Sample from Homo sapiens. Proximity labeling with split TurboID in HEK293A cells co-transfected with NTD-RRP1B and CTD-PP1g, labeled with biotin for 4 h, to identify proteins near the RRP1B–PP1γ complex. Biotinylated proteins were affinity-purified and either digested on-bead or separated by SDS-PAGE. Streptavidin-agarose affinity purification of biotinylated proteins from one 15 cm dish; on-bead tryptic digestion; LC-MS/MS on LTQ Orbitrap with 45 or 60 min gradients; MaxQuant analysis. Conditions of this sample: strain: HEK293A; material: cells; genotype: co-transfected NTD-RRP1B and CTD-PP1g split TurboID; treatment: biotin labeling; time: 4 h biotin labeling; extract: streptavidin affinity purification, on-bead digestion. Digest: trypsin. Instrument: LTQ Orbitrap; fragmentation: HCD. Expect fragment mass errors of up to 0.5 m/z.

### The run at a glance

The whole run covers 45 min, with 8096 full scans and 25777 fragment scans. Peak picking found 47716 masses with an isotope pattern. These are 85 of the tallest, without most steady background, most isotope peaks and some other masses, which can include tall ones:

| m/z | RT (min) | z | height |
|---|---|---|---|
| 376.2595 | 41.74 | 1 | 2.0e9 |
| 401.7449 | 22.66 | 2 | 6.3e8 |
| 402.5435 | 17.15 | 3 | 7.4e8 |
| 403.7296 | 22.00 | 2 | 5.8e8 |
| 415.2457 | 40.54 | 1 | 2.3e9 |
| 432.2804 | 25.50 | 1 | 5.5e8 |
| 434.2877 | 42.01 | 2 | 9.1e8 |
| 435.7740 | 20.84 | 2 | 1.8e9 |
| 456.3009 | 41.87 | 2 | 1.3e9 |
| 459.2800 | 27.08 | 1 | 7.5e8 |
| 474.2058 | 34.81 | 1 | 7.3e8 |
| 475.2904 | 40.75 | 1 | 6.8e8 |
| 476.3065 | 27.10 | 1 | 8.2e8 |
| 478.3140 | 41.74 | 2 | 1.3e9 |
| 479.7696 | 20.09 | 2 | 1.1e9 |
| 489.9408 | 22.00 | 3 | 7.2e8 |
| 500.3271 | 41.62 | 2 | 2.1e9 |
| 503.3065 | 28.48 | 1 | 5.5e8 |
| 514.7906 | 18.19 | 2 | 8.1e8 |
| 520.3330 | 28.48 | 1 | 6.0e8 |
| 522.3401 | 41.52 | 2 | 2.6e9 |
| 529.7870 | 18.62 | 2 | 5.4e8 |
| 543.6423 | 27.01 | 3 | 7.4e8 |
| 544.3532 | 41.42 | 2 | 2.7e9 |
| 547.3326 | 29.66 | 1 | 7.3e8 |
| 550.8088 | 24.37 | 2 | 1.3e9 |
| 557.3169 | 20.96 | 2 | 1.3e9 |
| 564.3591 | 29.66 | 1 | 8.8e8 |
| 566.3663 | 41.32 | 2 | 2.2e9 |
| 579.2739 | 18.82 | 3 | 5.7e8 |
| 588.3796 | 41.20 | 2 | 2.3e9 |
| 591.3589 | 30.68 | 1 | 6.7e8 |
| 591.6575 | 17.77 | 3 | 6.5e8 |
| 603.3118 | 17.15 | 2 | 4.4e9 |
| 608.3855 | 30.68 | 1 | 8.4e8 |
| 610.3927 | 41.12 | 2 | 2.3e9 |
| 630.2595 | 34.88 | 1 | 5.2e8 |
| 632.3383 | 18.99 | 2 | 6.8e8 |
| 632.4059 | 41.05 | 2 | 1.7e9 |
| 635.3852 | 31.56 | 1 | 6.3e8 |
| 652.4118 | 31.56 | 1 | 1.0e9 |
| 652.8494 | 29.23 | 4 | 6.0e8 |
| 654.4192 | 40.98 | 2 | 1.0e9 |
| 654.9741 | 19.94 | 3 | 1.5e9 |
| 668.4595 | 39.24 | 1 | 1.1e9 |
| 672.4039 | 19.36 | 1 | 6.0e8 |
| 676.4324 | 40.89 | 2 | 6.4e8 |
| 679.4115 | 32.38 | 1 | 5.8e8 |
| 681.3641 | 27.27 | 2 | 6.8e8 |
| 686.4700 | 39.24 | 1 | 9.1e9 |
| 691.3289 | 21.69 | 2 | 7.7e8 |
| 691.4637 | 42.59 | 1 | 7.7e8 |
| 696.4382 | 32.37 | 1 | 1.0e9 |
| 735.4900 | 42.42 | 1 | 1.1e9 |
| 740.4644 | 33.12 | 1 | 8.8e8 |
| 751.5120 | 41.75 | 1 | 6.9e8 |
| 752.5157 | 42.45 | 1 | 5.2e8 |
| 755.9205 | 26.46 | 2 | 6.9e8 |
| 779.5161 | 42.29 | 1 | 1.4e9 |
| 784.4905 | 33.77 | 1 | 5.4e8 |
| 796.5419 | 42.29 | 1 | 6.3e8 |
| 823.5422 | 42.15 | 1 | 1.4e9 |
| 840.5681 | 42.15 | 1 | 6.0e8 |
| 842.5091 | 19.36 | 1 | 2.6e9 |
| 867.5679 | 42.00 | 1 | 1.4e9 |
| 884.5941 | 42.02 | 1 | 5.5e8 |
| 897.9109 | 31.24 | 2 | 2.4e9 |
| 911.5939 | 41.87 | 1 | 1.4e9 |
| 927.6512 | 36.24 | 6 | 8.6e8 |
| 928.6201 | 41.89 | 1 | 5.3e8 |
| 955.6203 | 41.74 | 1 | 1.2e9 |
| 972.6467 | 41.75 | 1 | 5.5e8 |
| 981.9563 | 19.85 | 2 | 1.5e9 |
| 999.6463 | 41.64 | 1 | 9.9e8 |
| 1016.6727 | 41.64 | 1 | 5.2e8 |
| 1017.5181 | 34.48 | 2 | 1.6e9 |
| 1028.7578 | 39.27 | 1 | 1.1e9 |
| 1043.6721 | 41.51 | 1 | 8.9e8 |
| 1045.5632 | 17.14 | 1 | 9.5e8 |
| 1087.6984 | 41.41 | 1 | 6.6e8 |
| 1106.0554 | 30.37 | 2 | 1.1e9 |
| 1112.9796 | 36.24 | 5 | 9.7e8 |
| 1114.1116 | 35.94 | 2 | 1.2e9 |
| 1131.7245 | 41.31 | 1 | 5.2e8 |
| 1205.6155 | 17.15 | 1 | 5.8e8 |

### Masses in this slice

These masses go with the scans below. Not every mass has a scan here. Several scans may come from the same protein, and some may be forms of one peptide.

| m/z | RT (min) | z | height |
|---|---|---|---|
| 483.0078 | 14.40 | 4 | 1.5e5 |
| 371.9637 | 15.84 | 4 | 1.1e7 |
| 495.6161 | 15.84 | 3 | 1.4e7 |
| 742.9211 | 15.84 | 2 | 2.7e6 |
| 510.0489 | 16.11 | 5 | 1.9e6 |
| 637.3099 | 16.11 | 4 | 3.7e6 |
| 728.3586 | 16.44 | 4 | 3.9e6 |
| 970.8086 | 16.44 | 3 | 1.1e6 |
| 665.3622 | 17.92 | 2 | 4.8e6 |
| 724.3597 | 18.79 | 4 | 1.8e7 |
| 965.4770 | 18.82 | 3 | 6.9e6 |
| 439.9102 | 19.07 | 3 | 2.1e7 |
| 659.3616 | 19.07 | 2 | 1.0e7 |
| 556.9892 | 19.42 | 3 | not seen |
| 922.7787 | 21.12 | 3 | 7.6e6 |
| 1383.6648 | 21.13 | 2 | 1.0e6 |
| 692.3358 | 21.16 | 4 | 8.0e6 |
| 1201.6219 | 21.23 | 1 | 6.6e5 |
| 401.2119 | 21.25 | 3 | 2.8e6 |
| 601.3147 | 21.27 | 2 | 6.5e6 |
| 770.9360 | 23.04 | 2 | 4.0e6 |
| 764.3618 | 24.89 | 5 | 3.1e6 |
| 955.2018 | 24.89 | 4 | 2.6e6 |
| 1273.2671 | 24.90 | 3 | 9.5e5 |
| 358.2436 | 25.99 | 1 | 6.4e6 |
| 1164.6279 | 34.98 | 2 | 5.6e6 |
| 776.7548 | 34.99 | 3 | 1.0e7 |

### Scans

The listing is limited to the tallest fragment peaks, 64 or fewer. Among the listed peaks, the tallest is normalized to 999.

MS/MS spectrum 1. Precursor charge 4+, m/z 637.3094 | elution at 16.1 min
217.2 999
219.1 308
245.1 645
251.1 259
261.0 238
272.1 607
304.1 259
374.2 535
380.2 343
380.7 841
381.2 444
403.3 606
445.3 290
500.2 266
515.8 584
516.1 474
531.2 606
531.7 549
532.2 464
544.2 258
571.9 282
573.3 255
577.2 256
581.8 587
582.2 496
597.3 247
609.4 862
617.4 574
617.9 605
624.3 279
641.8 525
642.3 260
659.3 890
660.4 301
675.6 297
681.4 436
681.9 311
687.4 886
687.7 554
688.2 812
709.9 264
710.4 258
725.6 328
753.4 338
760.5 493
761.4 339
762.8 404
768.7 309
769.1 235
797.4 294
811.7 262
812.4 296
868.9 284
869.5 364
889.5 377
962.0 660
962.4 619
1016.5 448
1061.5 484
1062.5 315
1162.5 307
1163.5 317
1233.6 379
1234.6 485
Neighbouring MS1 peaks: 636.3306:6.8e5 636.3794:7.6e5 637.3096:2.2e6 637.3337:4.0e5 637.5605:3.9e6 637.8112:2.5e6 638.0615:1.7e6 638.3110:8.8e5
Peak identities: 304.1 (y2 +ER), 403.3 (y3 +V), 531.2 (y4 +K), 659.3 (y6 +GA), 760.5 (y7 +T), 889.5 (y8 +E), 445.3 (y8^2), 1061.5 (y10 +GD), 1162.5 (y11 +T), 1233.6 (y12 +A), 617.4 (y12^2), 709.9 (y14^2 +GK), 753.4 (y15^2 +S), 797.4 (y16^2 +S), 868.9 (y18^2 +GS), 962.0 (y20^2 +GE), 641.8 (y20^3), 687.4 (y21^3 +H), 811.7 (y24^3 +MEL), 245.1 (b2 +LM), 374.2 (b3 +E), 624.3 (b5 +LH), 642.3 (y6-NH3), 217.2 (a2), 531.7 (y16^3 or y10^2), 681.4 (b6 or y13^2), 660.4 (y6 13C), 1062.5 (y10 13C)
Putative peptide: LMELHGEGSSSGKATGDETGAKVER (0.99)
From: Small ribosomal subunit protein eS1 (RPS3A, P61247)

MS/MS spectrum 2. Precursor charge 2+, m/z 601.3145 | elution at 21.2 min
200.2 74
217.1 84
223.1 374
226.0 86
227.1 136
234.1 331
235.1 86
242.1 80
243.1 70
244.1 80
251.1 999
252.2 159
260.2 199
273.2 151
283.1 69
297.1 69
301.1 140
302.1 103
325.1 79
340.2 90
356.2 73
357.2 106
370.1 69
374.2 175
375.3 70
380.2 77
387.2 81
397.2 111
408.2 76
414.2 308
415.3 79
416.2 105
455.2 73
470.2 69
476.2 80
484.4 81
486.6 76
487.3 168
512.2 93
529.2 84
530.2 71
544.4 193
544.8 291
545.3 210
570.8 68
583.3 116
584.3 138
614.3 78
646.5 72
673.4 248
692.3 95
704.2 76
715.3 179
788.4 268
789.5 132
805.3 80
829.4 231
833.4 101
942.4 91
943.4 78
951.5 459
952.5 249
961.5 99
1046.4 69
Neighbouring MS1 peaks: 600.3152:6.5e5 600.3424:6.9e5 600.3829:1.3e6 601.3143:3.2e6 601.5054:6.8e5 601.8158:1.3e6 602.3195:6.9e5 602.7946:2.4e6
Peak identities: 260.2 (y2 +IK), 374.2 (y3 +N), 487.3 (y4 +L), 544.4 (y5 +G), 673.4 (y6 +E), 788.4 (y7 +N(+0.98)), 951.5 (y8 +Y), 476.2 (y8^2), 544.8 (y9^2 +H), 251.1 (b2 +LH), 414.2 (b3 +Y), 529.2 (b4 +N(+0.98)), 715.3 (b6 +EG), 942.4 (b8 +LN), 242.1 (y2-H2O), 356.2 (y3-H2O), 357.2 (y3-NH3), 512.2 (b4-NH3), 223.1 (a2), 415.3 (b3 13C), 789.5 (y7 13C), 952.5 (y8 13C)
Putative peptide: LHYN(+0.98)EGLNIK (0.99)
From: Protein phosphatase inhibitor 2 (PPP1R2, P41236) (or a close relative)

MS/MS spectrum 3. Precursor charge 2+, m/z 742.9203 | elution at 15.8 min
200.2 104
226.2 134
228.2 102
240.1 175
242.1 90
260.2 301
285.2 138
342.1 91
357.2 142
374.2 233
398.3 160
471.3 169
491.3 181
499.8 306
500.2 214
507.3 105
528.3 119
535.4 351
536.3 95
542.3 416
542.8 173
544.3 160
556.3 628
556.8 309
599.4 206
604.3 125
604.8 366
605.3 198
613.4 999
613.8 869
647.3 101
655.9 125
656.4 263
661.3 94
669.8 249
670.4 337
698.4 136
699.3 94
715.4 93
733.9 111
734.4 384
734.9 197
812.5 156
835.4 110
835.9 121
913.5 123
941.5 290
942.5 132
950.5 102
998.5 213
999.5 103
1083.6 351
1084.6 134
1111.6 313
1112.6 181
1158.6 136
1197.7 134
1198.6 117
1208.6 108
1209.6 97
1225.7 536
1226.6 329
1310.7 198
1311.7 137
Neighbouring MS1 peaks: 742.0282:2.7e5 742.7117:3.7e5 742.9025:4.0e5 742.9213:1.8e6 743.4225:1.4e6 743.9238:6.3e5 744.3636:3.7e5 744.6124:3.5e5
Relative to scan 2, the neutral mass is about 283.21 Da heavier. Shared peaks include scan 2's y2, y3 and y5. Moved by the same mass: that scan's b4 to 812.5 (b6 here), b6 to 998.5 (b8 here), b8 to 1225.7 (b10 here).
Peak identities: 260.2 (y2 +IK), 374.2 (y3 +N), 544.3 (y5 +GL), 950.5 (y8 +YNE), 285.2 (b2 +RK), 398.3 (b3 +L), 535.4 (b4 +H), 698.4 (b5 +Y), 812.5 (b6 +N), 941.5 (b7 +E), 471.3 (b7^2), 998.5 (b8 +G), 499.8 (b8^2), 1111.6 (b9 +L), 556.3 (b9^2), 1225.7 (b10 +N), 613.4 (b10^2), 669.8 (b11^2 +I), 242.1 (y2-H2O), 357.2 (y3-NH3), 1208.6 (b10-NH3), 507.3 (a4), 913.5 (a7), 1197.7 (a10), 1310.7 (y11-H2O or a11), 734.4 (parent-H2O^2), 536.3 (b4 13C), 942.5 (b7 13C), 999.5 (b8 13C), 1112.6 (b9 13C), 1209.6 (b10-NH3 13C), 1226.6 (b10 13C)
Putative peptide: RKLHYNEGLNIK (0.99)
From: Protein phosphatase inhibitor 2 (PPP1R2, P41236) (or a close relative)

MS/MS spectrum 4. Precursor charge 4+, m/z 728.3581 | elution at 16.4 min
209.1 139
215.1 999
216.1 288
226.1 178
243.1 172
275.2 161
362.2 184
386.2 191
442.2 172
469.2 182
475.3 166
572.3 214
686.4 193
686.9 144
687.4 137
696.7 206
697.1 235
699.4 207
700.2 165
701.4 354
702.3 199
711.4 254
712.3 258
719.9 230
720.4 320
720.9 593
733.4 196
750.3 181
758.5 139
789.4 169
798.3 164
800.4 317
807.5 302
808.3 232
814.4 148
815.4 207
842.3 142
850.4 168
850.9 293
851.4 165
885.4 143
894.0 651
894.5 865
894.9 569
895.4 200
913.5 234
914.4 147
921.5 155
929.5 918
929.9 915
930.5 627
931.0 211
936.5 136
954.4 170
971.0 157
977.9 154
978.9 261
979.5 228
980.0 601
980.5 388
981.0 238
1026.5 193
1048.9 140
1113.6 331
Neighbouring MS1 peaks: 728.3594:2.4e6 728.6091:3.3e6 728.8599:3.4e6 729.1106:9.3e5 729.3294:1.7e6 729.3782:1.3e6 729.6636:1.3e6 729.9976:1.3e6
Peak identities: 275.2 (y2 +KK), 362.2 (y3 +S), 475.3 (y4 +L), 733.4 (y6 +EE), 686.4 (y12^2), 750.3 (y13^2 +Q), 815.4 (y14^2 +E), 894.0 (y16^2 +SA), 929.5 (y17^2 +A), 978.9 (y18^2 +V), 243.1 (b2 +NK), 720.4 (b7), 807.5 (b8 +S), 954.4 (b9 +M(+15.99)), 226.1 (b2-NH3), 789.4 (b8-H2O), 936.5 (b9-H2O), 215.1 (a2), 850.4 (y15^2 or b24^3)
Putative peptide: NKTSTTSSM(+15.99)VASAEQPRGNVDEELSKK (0.99)
From: Protein phosphatase inhibitor 2 (PPP1R2, P41236)

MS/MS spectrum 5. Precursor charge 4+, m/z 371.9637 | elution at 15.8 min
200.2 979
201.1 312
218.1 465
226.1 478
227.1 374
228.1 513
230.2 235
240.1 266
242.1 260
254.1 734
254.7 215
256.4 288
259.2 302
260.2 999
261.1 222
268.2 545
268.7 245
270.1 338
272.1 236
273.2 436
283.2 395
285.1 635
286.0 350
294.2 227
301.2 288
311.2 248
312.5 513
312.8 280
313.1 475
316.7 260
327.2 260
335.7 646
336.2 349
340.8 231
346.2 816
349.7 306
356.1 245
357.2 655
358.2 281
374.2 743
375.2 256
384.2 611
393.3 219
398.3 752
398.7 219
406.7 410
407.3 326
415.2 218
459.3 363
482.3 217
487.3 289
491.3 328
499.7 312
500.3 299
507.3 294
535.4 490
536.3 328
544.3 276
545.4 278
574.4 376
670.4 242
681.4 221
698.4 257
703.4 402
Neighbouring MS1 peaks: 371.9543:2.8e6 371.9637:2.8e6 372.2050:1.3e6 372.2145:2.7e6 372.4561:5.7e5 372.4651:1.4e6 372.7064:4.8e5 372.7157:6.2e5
Same neutral mass as scan 3, in a different charge state and at about the same time. Shared peaks include that scan's b3, b4, b5, b8^2, y2, y3 and y5.
Peak identities: 260.2 (y2 +IK), 374.2 (y3 +N), 487.3 (y4 +L), 544.3 (y5 +G), 398.3 (b3 +RKL), 535.4 (b4 +H), 698.4 (b5 +Y), 349.7 (b5^2), 406.7 (b6^2 +N), 499.7 (b8^2 +EG), 681.4 (b5-NH3), 507.3 (a4), 268.2 (b4^2 or b2-NH3), 375.2 (y3 13C)
Putative peptide: RKLHYNEGLNIK (0.99)
From: Protein phosphatase inhibitor 2 (PPP1R2, P41236) (or a close relative)

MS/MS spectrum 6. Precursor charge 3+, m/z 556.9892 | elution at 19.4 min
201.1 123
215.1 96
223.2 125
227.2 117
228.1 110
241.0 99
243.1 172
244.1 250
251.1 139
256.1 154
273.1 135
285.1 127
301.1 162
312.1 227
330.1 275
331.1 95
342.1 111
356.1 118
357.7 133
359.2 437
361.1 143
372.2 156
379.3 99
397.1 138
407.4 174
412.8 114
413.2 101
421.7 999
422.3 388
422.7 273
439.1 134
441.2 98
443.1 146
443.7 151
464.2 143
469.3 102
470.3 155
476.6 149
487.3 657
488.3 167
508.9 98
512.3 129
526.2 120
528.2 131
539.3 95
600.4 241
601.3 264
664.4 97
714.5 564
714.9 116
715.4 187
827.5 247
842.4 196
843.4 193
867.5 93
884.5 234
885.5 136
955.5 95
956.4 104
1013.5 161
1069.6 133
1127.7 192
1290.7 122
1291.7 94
Peak identities: 359.2 (y3 +LAR), 487.3 (y4 +K), 600.4 (y5 +I), 714.5 (y6 +N), 827.5 (y7 +L), 884.5 (y8 +G), 1013.5 (y9 +E), 1127.7 (y10 +N), 1290.7 (y11 +Y), 379.3 (b3 +KLH), 842.4 (b7), 421.7 (b7^2), 955.5 (b8 +L), 1069.6 (b9 +N), 867.5 (y8-NH3), 412.8 (b7-H2O^2), 469.3 (y4-H2O or b8-H2O^2), 488.3 (y4 13C), 885.5 (y8 13C), 1291.7 (y11 13C)
Putative peptide: KLHYNEGLNIKLAR (0.99)
From: Protein phosphatase inhibitor 2 (PPP1R2, P41236) (or a close relative)

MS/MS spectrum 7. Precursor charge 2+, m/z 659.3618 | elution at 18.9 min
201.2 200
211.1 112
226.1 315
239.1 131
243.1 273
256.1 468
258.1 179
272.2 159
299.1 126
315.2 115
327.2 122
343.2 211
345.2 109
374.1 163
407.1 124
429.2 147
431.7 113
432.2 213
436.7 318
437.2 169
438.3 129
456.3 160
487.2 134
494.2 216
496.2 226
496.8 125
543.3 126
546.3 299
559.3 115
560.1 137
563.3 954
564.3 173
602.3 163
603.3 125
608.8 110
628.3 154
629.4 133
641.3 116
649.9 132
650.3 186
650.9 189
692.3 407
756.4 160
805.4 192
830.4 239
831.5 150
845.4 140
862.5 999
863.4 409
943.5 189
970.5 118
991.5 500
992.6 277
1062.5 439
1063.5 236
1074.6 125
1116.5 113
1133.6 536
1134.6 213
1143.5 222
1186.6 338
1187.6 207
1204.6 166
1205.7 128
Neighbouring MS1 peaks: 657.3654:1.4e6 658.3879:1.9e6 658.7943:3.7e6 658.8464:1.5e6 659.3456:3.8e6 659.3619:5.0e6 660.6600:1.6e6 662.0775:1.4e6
Peak identities: 563.3 (y4), 692.3 (y5 +E), 805.4 (y6 +L), 862.5 (y7 +G), 431.7 (y7^2), 991.5 (y8 +E), 1062.5 (y9 +A), 1133.6 (y10 +A), 1204.6 (y11 +A), 256.1 (b3 +LAA), 327.2 (b4 +A), 456.3 (b5 +E), 1143.5 (b11), 845.4 (y7-NH3), 299.1 (a4), 650.3 (parent-H2O^2), 564.3 (y4 13C), 863.4 (y7 13C), 992.6 (y8 13C), 1063.5 (y9 13C), 1134.6 (y10 13C), 1205.7 (y11 13C)
Putative peptide: LAAAEGLEPKYR (0.99)
From: Protein phosphatase inhibitor 2 (PPP1R2, P41236) (or a close relative)

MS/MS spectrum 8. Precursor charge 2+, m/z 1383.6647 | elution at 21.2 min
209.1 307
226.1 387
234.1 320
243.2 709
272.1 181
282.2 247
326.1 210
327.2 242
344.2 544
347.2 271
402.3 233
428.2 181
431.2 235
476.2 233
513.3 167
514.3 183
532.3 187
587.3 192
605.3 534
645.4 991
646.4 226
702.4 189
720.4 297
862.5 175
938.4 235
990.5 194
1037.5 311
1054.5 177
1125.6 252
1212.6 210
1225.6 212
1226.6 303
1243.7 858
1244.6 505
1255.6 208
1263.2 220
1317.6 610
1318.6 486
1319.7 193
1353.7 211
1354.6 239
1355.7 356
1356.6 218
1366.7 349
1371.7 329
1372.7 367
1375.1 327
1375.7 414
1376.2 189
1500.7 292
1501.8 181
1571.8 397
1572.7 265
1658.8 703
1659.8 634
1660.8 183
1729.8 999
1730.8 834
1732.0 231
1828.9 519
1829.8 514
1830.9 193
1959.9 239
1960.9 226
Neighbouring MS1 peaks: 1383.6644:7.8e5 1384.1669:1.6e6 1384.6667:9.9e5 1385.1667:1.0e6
Peak identities: 234.1 (y2 +SK), 347.2 (y3 +L), 476.2 (y4 +E), 605.3 (y5 +E), 990.5 (y9), 1243.7 (y11 +PR), 1371.7 (y12 +Q), 1500.7 (y13 +E), 1571.8 (y14 +A), 1658.8 (y15 +S), 1729.8 (y16 +A), 1828.9 (y17 +V), 1959.9 (y18 +M), 243.2 (b2 +NK), 344.2 (b3 +T), 431.2 (b4 +S), 532.3 (b5 +T), 938.4 (b9), 1037.5 (b10 +V), 587.3 (y5-H2O), 1225.6 (y11-H2O), 1226.6 (y11-NH3), 1353.7 (y12-H2O), 1354.6 (y12-NH3), 226.1 (b2-NH3), 326.1 (b3-H2O), 327.2 (b3-NH3), 514.3 (b5-H2O), 702.4 (b7-H2O or y6-H2O), 720.4 (y6 or b7), 1375.1 (parent-H2O^2), 1244.6 (y11 13C), 1501.8 (y13 13C), 1572.7 (y14 13C), 1659.8 (y15 13C), 1730.8 (y16 13C), 1829.8 (y17 13C), 1960.9 (y18 13C)
Putative peptide: NKTSTTSSMVASAEQPRGNVDEELSK (0.99)
From: Protein phosphatase inhibitor 2 (PPP1R2, P41236)

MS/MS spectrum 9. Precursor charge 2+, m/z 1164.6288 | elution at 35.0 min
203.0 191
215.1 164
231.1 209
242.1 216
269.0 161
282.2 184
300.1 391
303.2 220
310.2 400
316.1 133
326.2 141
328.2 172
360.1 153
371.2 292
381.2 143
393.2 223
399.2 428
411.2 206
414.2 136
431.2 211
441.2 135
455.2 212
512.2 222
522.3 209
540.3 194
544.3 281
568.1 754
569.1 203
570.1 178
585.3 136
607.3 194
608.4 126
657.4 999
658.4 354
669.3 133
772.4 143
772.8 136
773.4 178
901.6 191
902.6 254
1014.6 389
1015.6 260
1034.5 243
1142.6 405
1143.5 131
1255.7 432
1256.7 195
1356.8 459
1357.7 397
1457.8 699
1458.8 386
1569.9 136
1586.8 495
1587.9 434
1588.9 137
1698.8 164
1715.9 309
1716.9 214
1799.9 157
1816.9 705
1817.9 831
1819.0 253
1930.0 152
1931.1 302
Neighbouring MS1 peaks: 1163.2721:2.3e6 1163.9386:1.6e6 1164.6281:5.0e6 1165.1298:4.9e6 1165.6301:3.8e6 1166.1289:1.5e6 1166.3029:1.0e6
Peak identities: 303.2 (y2 +QR), 431.2 (y3 +K), 544.3 (y4 +I), 657.4 (y5 +I), 772.4 (y6 +D), 901.6 (y7 +E), 1014.6 (y8 +L), 1142.6 (y9 +Q), 1255.7 (y10 +L), 1356.8 (y11 +T), 1457.8 (y12 +T), 1586.8 (y13 +E), 1715.9 (y14 +E), 1816.9 (y15 +T), 1930.0 (y16 +I), 203.0 (b2 +MA), 300.1 (b3 +P), 399.2 (b4 +V), 512.2 (b5 +I), 414.2 (y3-NH3), 1569.9 (y13-NH3), 1698.8 (y14-NH3), 1799.9 (y15-NH3), 282.2 (b3-H2O), 381.2 (b4-H2O), 371.2 (a4), 585.3 (a6), 658.4 (y5 13C), 1015.6 (y8 13C), 1143.5 (y9 13C), 1256.7 (y10 13C), 1357.7 (y11 13C), 1458.8 (y12 13C), 1587.9 (y13 13C), 1716.9 (y14 13C), 1817.9 (y15 13C)
Putative peptide: MAPVITEETTLQLEDIIKQR (0.99)
From: U3 small nucleolar ribonucleoprotein protein MPP10 (MPHOSPH10, O00566)

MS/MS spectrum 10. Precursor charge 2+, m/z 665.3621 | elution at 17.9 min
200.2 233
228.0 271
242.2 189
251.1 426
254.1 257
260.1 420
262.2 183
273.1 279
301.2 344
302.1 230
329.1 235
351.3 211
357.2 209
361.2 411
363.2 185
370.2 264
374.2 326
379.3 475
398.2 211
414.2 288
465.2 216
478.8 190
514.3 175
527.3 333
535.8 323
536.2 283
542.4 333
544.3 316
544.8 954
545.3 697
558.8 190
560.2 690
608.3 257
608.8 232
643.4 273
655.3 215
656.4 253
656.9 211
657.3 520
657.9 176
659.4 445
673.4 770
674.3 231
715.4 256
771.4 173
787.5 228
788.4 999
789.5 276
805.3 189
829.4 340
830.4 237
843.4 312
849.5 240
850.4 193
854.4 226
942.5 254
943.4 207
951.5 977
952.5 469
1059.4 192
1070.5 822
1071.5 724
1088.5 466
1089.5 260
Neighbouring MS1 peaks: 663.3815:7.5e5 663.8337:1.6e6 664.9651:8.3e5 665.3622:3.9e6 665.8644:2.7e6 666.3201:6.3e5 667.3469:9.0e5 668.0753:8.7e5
Compared with scan 2, the neutral mass is about 128.10 Da heavier. The peaks in common include that scan's y2, y3, y5, y6, y7, y8 and y9^2. Moved by the same mass: scan 2's b2 to 379.3 (b3 here), b3 to 542.4 (b4 here), b4 to 657.3 (b5 here), b6 to 843.4 (b7 here), b8 to 1070.5 (b9 here).
Peak identities: 260.1 (y2 +IK), 374.2 (y3 +N), 544.3 (y5 +GL), 673.4 (y6 +E), 788.4 (y7 +N(+0.98)), 951.5 (y8 +Y), 1088.5 (y9 +H), 544.8 (y9^2), 242.2 (b2 +KL), 379.3 (b3 +H), 542.4 (b4 +Y), 657.3 (b5 +N(+0.98)), 843.4 (b7 +EG), 478.8 (b8^2 +L), 1070.5 (b9 +N), 357.2 (y3-NH3), 655.3 (y6-H2O), 361.2 (b3-H2O), 351.3 (a3), 514.3 (a4), 535.8 (b9^2 or y9-H2O^2), 674.3 (y6 13C), 789.5 (y7 13C), 952.5 (y8 13C), 1089.5 (y9 13C)
Putative peptide: KLHYN(+0.98)EGLNIK (0.98)
From: Protein phosphatase inhibitor 2 (PPP1R2, P41236) (or a close relative)

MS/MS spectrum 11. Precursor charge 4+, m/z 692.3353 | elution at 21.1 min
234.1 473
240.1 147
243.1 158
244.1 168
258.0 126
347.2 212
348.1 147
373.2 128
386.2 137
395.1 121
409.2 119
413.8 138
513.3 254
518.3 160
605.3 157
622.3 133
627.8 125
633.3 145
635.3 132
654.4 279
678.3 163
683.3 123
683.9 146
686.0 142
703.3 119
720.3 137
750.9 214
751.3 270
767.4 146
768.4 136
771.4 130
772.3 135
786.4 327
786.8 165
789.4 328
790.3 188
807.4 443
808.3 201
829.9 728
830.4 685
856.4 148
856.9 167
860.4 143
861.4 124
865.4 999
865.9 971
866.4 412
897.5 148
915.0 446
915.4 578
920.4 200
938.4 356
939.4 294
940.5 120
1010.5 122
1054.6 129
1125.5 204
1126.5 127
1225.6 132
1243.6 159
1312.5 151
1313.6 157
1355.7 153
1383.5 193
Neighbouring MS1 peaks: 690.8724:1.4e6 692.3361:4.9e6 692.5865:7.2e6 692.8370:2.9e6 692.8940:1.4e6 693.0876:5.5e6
Same neutral mass as scan 8, at another charge and at about the same time. The peaks in common include that scan's b2, b9, y2, y3, y5 and y11.
Peak identities: 234.1 (y2 +SK), 347.2 (y3 +L), 605.3 (y5 +EE), 1243.6 (y11), 622.3 (y11^2), 751.3 (y13^2 +EQ), 786.4 (y14^2 +A), 829.9 (y15^2 +S), 865.4 (y16^2 +A), 915.4 (y17^2 +V), 243.1 (b2 +NK), 633.3 (b6), 807.4 (b8 +SS), 938.4 (b9 +M), 1225.6 (y11-H2O), 789.4 (b8-H2O), 920.4 (b9-H2O), 683.3 (y19^3 or b20^3), 703.3 (b7-NH3 or y6-NH3), 720.3 (y6 or b7), 790.3 (b8-H2O 13C), 808.3 (b8 13C)
Putative peptide: NKTSTTSSMVASAEQPRGNVDEELSK (0.99)
From: Protein phosphatase inhibitor 2 (PPP1R2, P41236)

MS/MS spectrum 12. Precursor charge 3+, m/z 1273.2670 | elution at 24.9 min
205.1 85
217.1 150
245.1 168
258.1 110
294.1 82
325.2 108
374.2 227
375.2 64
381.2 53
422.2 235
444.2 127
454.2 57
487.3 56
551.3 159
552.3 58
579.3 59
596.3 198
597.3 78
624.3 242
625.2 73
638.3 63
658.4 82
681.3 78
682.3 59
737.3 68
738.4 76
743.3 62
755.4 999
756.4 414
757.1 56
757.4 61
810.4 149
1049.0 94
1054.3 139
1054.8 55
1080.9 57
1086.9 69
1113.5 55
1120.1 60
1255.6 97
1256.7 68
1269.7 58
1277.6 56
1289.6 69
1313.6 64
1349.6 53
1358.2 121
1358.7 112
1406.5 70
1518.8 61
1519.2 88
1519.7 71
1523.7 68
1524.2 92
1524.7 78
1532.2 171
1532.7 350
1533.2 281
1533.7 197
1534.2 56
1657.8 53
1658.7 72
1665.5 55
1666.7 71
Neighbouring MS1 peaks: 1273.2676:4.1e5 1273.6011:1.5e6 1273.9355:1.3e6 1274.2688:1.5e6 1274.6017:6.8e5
Relative to scan 1, the neutral mass is about 1271.57 Da heavier. Recurring here: that scan's b2, b3 and b5.
Peak identities: 205.1 (y2 +SV), 658.4 (y6), 755.4 (y7 +P), 1666.7 (y33^2), 245.1 (b2 +LM), 374.2 (b3 +E), 487.3 (b4 +L), 624.3 (b5 +H), 681.3 (b6 +G), 810.4 (b7 +E), 1313.6 (b13), 743.3 (b15^2 +AT), 1532.7 (b30^2), 1054.3 (b31^3 +P), 444.2 (y4-H2O), 737.3 (y7-H2O), 738.4 (y7-NH3), 1524.7 (b16-H2O), 1255.6 (b25-H2O^2), 217.1 (a2), 596.3 (a5 or b18^3), 375.2 (b3 13C), 625.2 (b5 13C), 756.4 (y7 13C)
Putative peptide: LMELHGEGSSSGKATGDETGAKVERADGYEPPVQESV (0.90)
From: Small ribosomal subunit protein eS1 (RPS3A, P61247)

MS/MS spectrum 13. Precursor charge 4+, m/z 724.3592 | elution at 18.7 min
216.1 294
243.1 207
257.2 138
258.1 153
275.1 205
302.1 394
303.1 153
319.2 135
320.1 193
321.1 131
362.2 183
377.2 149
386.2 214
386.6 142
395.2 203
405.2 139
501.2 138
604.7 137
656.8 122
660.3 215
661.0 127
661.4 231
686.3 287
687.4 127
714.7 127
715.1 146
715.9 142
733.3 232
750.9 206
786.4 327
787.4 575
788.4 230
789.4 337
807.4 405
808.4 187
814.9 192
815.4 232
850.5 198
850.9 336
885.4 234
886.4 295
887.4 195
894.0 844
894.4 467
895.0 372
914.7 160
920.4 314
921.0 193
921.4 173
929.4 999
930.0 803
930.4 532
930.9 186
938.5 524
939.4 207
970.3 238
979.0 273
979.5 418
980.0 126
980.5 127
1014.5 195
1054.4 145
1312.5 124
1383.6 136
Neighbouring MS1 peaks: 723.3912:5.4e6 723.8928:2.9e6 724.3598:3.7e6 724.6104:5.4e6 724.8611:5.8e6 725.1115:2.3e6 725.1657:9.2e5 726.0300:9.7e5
Compared with scan 4, the neutral mass is about 16.00 Da lighter. Recurring here: that scan's b2, b8, y2, y3, y6, y14^2, y16^2 and y17^2. Moved by the same mass: that scan's b9 to 938.5.
Peak identities: 275.1 (y2 +KK), 362.2 (y3 +S), 733.3 (y6 +EEL), 750.9 (y13^2), 815.4 (y14^2 +E), 850.5 (y15^2 +A), 894.0 (y16^2 +S), 929.4 (y17^2 +A), 979.5 (y18^2 +V), 243.1 (b2 +NK), 216.1 (b4^2 +TS), 807.4 (b8), 938.5 (b9 +M), 257.2 (y2-H2O), 789.4 (b8-H2O), 920.4 (b9-H2O or y17-H2O^2), 808.4 (b8 13C), 939.4 (b9 13C)
Putative peptide: NKTSTTSSMVASAEQPRGNVDEELSKK (0.99)
From: Protein phosphatase inhibitor 2 (PPP1R2, P41236)

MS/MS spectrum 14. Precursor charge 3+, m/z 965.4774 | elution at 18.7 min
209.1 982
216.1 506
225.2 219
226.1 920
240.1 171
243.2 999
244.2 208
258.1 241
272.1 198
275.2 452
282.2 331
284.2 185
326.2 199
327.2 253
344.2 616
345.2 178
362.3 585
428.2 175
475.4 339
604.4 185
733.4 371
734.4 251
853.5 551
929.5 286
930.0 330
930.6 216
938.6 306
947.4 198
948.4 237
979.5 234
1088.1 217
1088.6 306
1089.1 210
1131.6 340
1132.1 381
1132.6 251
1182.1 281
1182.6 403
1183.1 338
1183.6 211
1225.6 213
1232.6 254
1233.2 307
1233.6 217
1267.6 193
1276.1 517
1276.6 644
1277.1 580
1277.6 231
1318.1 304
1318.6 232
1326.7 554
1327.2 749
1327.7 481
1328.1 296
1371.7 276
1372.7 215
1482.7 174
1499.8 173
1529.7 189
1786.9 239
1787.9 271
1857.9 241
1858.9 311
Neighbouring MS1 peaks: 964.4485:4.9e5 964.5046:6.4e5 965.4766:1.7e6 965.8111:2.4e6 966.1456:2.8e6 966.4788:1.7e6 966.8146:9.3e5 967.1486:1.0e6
The same neutral mass as scan 13, in a different charge state and at about the same time. Recurring here: that scan's b2, b4^2, b9, y2, y3 and y6.
Peak identities: 275.2 (y2 +KK), 362.3 (y3 +S), 475.4 (y4 +L), 604.4 (y5 +E), 733.4 (y6 +E), 947.4 (y8 +VD), 1371.7 (y12), 1499.8 (y13 +Q), 1786.9 (y16 +SAE), 1857.9 (y17 +A), 1088.1 (y20^2 +SMV), 1131.6 (y21^2 +S), 1182.1 (y22^2 +T), 1232.6 (y23^2 +T), 1276.6 (y24^2 +S), 1326.7 (y25^2 +T), 243.2 (b2 +NK), 344.2 (b3 +T), 216.1 (b4^2 +S), 938.6 (b9), 1482.7 (y13-NH3), 225.2 (b2-H2O), 226.1 (b2-NH3), 326.2 (b3-H2O), 327.2 (b3-NH3), 929.5 (y17^2 or y8-H2O), 1372.7 (y12 13C), 1787.9 (y16 13C), 1858.9 (y17 13C)
Putative peptide: NKTSTTSSMVASAEQPRGNVDEELSKK (0.99)
From: Protein phosphatase inhibitor 2 (PPP1R2, P41236)

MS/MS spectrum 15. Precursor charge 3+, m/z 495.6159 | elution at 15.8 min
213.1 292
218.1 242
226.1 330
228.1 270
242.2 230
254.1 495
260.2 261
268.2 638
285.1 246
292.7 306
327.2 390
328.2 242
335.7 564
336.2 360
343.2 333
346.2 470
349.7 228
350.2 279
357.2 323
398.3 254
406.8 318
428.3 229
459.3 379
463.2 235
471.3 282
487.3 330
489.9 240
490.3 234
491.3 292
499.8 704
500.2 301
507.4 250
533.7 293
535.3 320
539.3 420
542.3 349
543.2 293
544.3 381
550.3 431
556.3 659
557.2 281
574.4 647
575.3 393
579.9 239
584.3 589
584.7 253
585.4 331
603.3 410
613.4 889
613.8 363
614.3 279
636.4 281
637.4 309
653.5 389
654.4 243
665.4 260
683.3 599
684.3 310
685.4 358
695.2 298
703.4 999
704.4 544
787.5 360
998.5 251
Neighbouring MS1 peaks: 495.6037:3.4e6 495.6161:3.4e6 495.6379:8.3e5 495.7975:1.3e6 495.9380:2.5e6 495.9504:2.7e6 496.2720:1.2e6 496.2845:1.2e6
Same neutral mass as scan 3, in a different charge state and at about the same time. Shared peaks include scan 3's b4, b7^2, b8, b8^2, b9^2, b10^2, y2 and y5.
Peak identities: 260.2 (y2 +IK), 487.3 (y4 +LN), 544.3 (y5 +G), 787.5 (y7 +NE), 665.4 (y11^2), 285.1 (b2 +RK), 398.3 (b3 +L), 535.3 (b4 +H), 349.7 (b5^2 +Y), 406.8 (b6^2 +N), 471.3 (b7^2 +E), 998.5 (b8 +G), 499.8 (b8^2), 556.3 (b9^2 +L), 613.4 (b10^2 +N), 242.2 (y2-H2O), 507.4 (a4), 268.2 (b4^2 or b2-NH3), 489.9 (parent-H2O^3)
Putative peptide: RKLHYNEGLNIK (0.99)
From: Protein phosphatase inhibitor 2 (PPP1R2, P41236) (or a close relative)

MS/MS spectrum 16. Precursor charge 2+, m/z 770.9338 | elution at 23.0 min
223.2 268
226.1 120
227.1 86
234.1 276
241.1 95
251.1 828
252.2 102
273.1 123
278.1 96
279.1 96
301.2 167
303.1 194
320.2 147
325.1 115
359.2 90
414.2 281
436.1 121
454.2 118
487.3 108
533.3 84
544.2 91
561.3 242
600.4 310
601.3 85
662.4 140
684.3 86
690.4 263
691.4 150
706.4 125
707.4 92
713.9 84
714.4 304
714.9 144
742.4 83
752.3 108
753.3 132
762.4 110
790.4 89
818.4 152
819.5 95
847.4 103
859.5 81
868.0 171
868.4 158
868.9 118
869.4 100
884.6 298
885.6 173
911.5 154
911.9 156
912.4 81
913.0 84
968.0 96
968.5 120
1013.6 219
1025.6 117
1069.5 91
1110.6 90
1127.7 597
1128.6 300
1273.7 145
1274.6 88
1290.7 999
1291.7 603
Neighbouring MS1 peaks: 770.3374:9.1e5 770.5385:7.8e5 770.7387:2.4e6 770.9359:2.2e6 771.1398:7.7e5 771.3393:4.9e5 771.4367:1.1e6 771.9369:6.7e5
Compared with scan 6, this peptide measures about 128.09 Da lighter. Recurring here: scan 6's y3, y4, y5, y8, y9, y10 and y11. Moved by the same mass: that scan's b3 to 251.1 (b2 here).
Peak identities: 359.2 (y3 +LAR), 487.3 (y4 +K), 600.4 (y5 +I), 884.6 (y8 +GLN), 1013.6 (y9 +E), 1127.7 (y10 +N), 1290.7 (y11 +Y), 251.1 (b2 +LH), 414.2 (b3 +Y), 1110.6 (y10-NH3), 1273.7 (y11-NH3), 223.2 (a2), 714.4 (y6 or b6), 601.3 (y5 13C), 885.6 (y8 13C), 1128.6 (y10 13C), 1274.6 (y11-NH3 13C), 1291.7 (y11 13C)
Putative peptide: LHYNEGLNIKLAR (0.99)
From: Protein phosphatase inhibitor 2 (PPP1R2, P41236) (or a close relative)

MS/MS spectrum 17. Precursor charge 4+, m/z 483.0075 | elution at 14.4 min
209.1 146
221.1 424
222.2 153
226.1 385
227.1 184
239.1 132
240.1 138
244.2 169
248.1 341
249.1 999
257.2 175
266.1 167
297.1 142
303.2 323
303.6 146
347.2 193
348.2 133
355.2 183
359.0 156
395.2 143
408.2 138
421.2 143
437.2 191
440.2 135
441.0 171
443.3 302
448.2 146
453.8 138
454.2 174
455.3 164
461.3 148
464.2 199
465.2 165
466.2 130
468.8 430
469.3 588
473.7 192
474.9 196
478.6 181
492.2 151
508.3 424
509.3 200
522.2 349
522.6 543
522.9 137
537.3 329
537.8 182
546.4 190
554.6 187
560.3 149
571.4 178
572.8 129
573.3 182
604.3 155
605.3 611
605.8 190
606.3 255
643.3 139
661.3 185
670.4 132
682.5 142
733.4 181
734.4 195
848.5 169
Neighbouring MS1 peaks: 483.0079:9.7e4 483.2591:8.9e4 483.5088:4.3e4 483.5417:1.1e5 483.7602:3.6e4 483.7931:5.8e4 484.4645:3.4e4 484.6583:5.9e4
Peak identities: 421.2 (y3 +FVR), 508.3 (y4 +S), 605.3 (y5 +P), 303.2 (y5^2), 733.4 (y6 +K), 848.5 (y7 +D), 537.3 (y9^2 +PK), 605.8 (y10^2 +H), 734.4 (y12^2 +EQ), 522.6 (y13^3 +P), 266.1 (b2 +QH), 248.1 (b2-H2O), 347.2 (b3-H2O), 573.3 (b5-H2O)
Putative peptide: QHVPEQHPKDKPSFVR (0.99)
From: Protein unc-45 homolog A (UNC45A, Q9H3U1)

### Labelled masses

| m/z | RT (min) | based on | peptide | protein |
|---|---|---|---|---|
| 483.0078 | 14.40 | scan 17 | QHVPEQHPKDKPSFVR | UNC45A |
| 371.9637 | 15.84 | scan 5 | RKLHYNEGLNIK | PPP1R2 (or a close relative) |
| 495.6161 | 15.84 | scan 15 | RKLHYNEGLNIK | PPP1R2 (or a close relative) |
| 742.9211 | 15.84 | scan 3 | RKLHYNEGLNIK | PPP1R2 (or a close relative) |
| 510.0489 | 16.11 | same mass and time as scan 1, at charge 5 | LMELHGEGSSSGKATGDETGAKVER | RPS3A |
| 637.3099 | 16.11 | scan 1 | LMELHGEGSSSGKATGDETGAKVER | RPS3A |
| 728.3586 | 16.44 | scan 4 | NKTSTTSSM(+15.99)VASAEQPRGNVDEELSKK | PPP1R2 |
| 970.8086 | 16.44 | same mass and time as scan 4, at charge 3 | NKTSTTSSM(+15.99)VASAEQPRGNVDEELSKK | PPP1R2 |
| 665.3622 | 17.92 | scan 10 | KLHYN(+0.98)EGLNIK | PPP1R2 (or a close relative) |
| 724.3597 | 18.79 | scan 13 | NKTSTTSSMVASAEQPRGNVDEELSKK | PPP1R2 |
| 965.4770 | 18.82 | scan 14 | NKTSTTSSMVASAEQPRGNVDEELSKK | PPP1R2 |
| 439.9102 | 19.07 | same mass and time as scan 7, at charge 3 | LAAAEGLEPKYR | PPP1R2 (or a close relative) |
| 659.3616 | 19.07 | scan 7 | LAAAEGLEPKYR | PPP1R2 (or a close relative) |
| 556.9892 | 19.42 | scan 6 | KLHYNEGLNIKLAR | PPP1R2 (or a close relative) |
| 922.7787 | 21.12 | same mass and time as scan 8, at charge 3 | NKTSTTSSMVASAEQPRGNVDEELSK | PPP1R2 |
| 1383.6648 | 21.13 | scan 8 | NKTSTTSSMVASAEQPRGNVDEELSK | PPP1R2 |
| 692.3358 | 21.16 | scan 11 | NKTSTTSSMVASAEQPRGNVDEELSK | PPP1R2 |
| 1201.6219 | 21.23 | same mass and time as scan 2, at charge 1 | LHYN(+0.98)EGLNIK | PPP1R2 (or a close relative) |
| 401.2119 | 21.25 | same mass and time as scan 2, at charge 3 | LHYN(+0.98)EGLNIK | PPP1R2 (or a close relative) |
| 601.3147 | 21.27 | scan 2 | LHYN(+0.98)EGLNIK | PPP1R2 (or a close relative) |
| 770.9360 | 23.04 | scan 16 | LHYNEGLNIKLAR | PPP1R2 (or a close relative) |
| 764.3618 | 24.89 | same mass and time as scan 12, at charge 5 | LMELHGEGSSSGKATGDETGAKVERADGYEPPVQESV | RPS3A |
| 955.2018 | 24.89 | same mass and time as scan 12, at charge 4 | LMELHGEGSSSGKATGDETGAKVERADGYEPPVQESV | RPS3A |
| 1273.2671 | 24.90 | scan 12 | LMELHGEGSSSGKATGDETGAKVERADGYEPPVQESV | RPS3A |
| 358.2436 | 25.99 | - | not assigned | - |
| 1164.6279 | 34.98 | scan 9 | MAPVITEETTLQLEDIIKQR | MPHOSPH10 |
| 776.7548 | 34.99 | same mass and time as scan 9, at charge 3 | MAPVITEETTLQLEDIIKQR | MPHOSPH10 |

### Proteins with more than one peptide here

- Scans 1 and 12: 2 peptides of Small ribosomal subunit protein eS1 (RPS3A, P61247). These scans cover residues 228-264 of its 264 residues.
- Scans 2, 3, 4, 5, 6, 7, 8, 10, 11, 13, 14, 15 and 16: 8 peptides of Protein phosphatase inhibitor 2 (PPP1R2, P41236). These scans cover residues 17-43, 104-115 and 144-158 of its 205 residues. 6 of the peptides could also come from a close relative.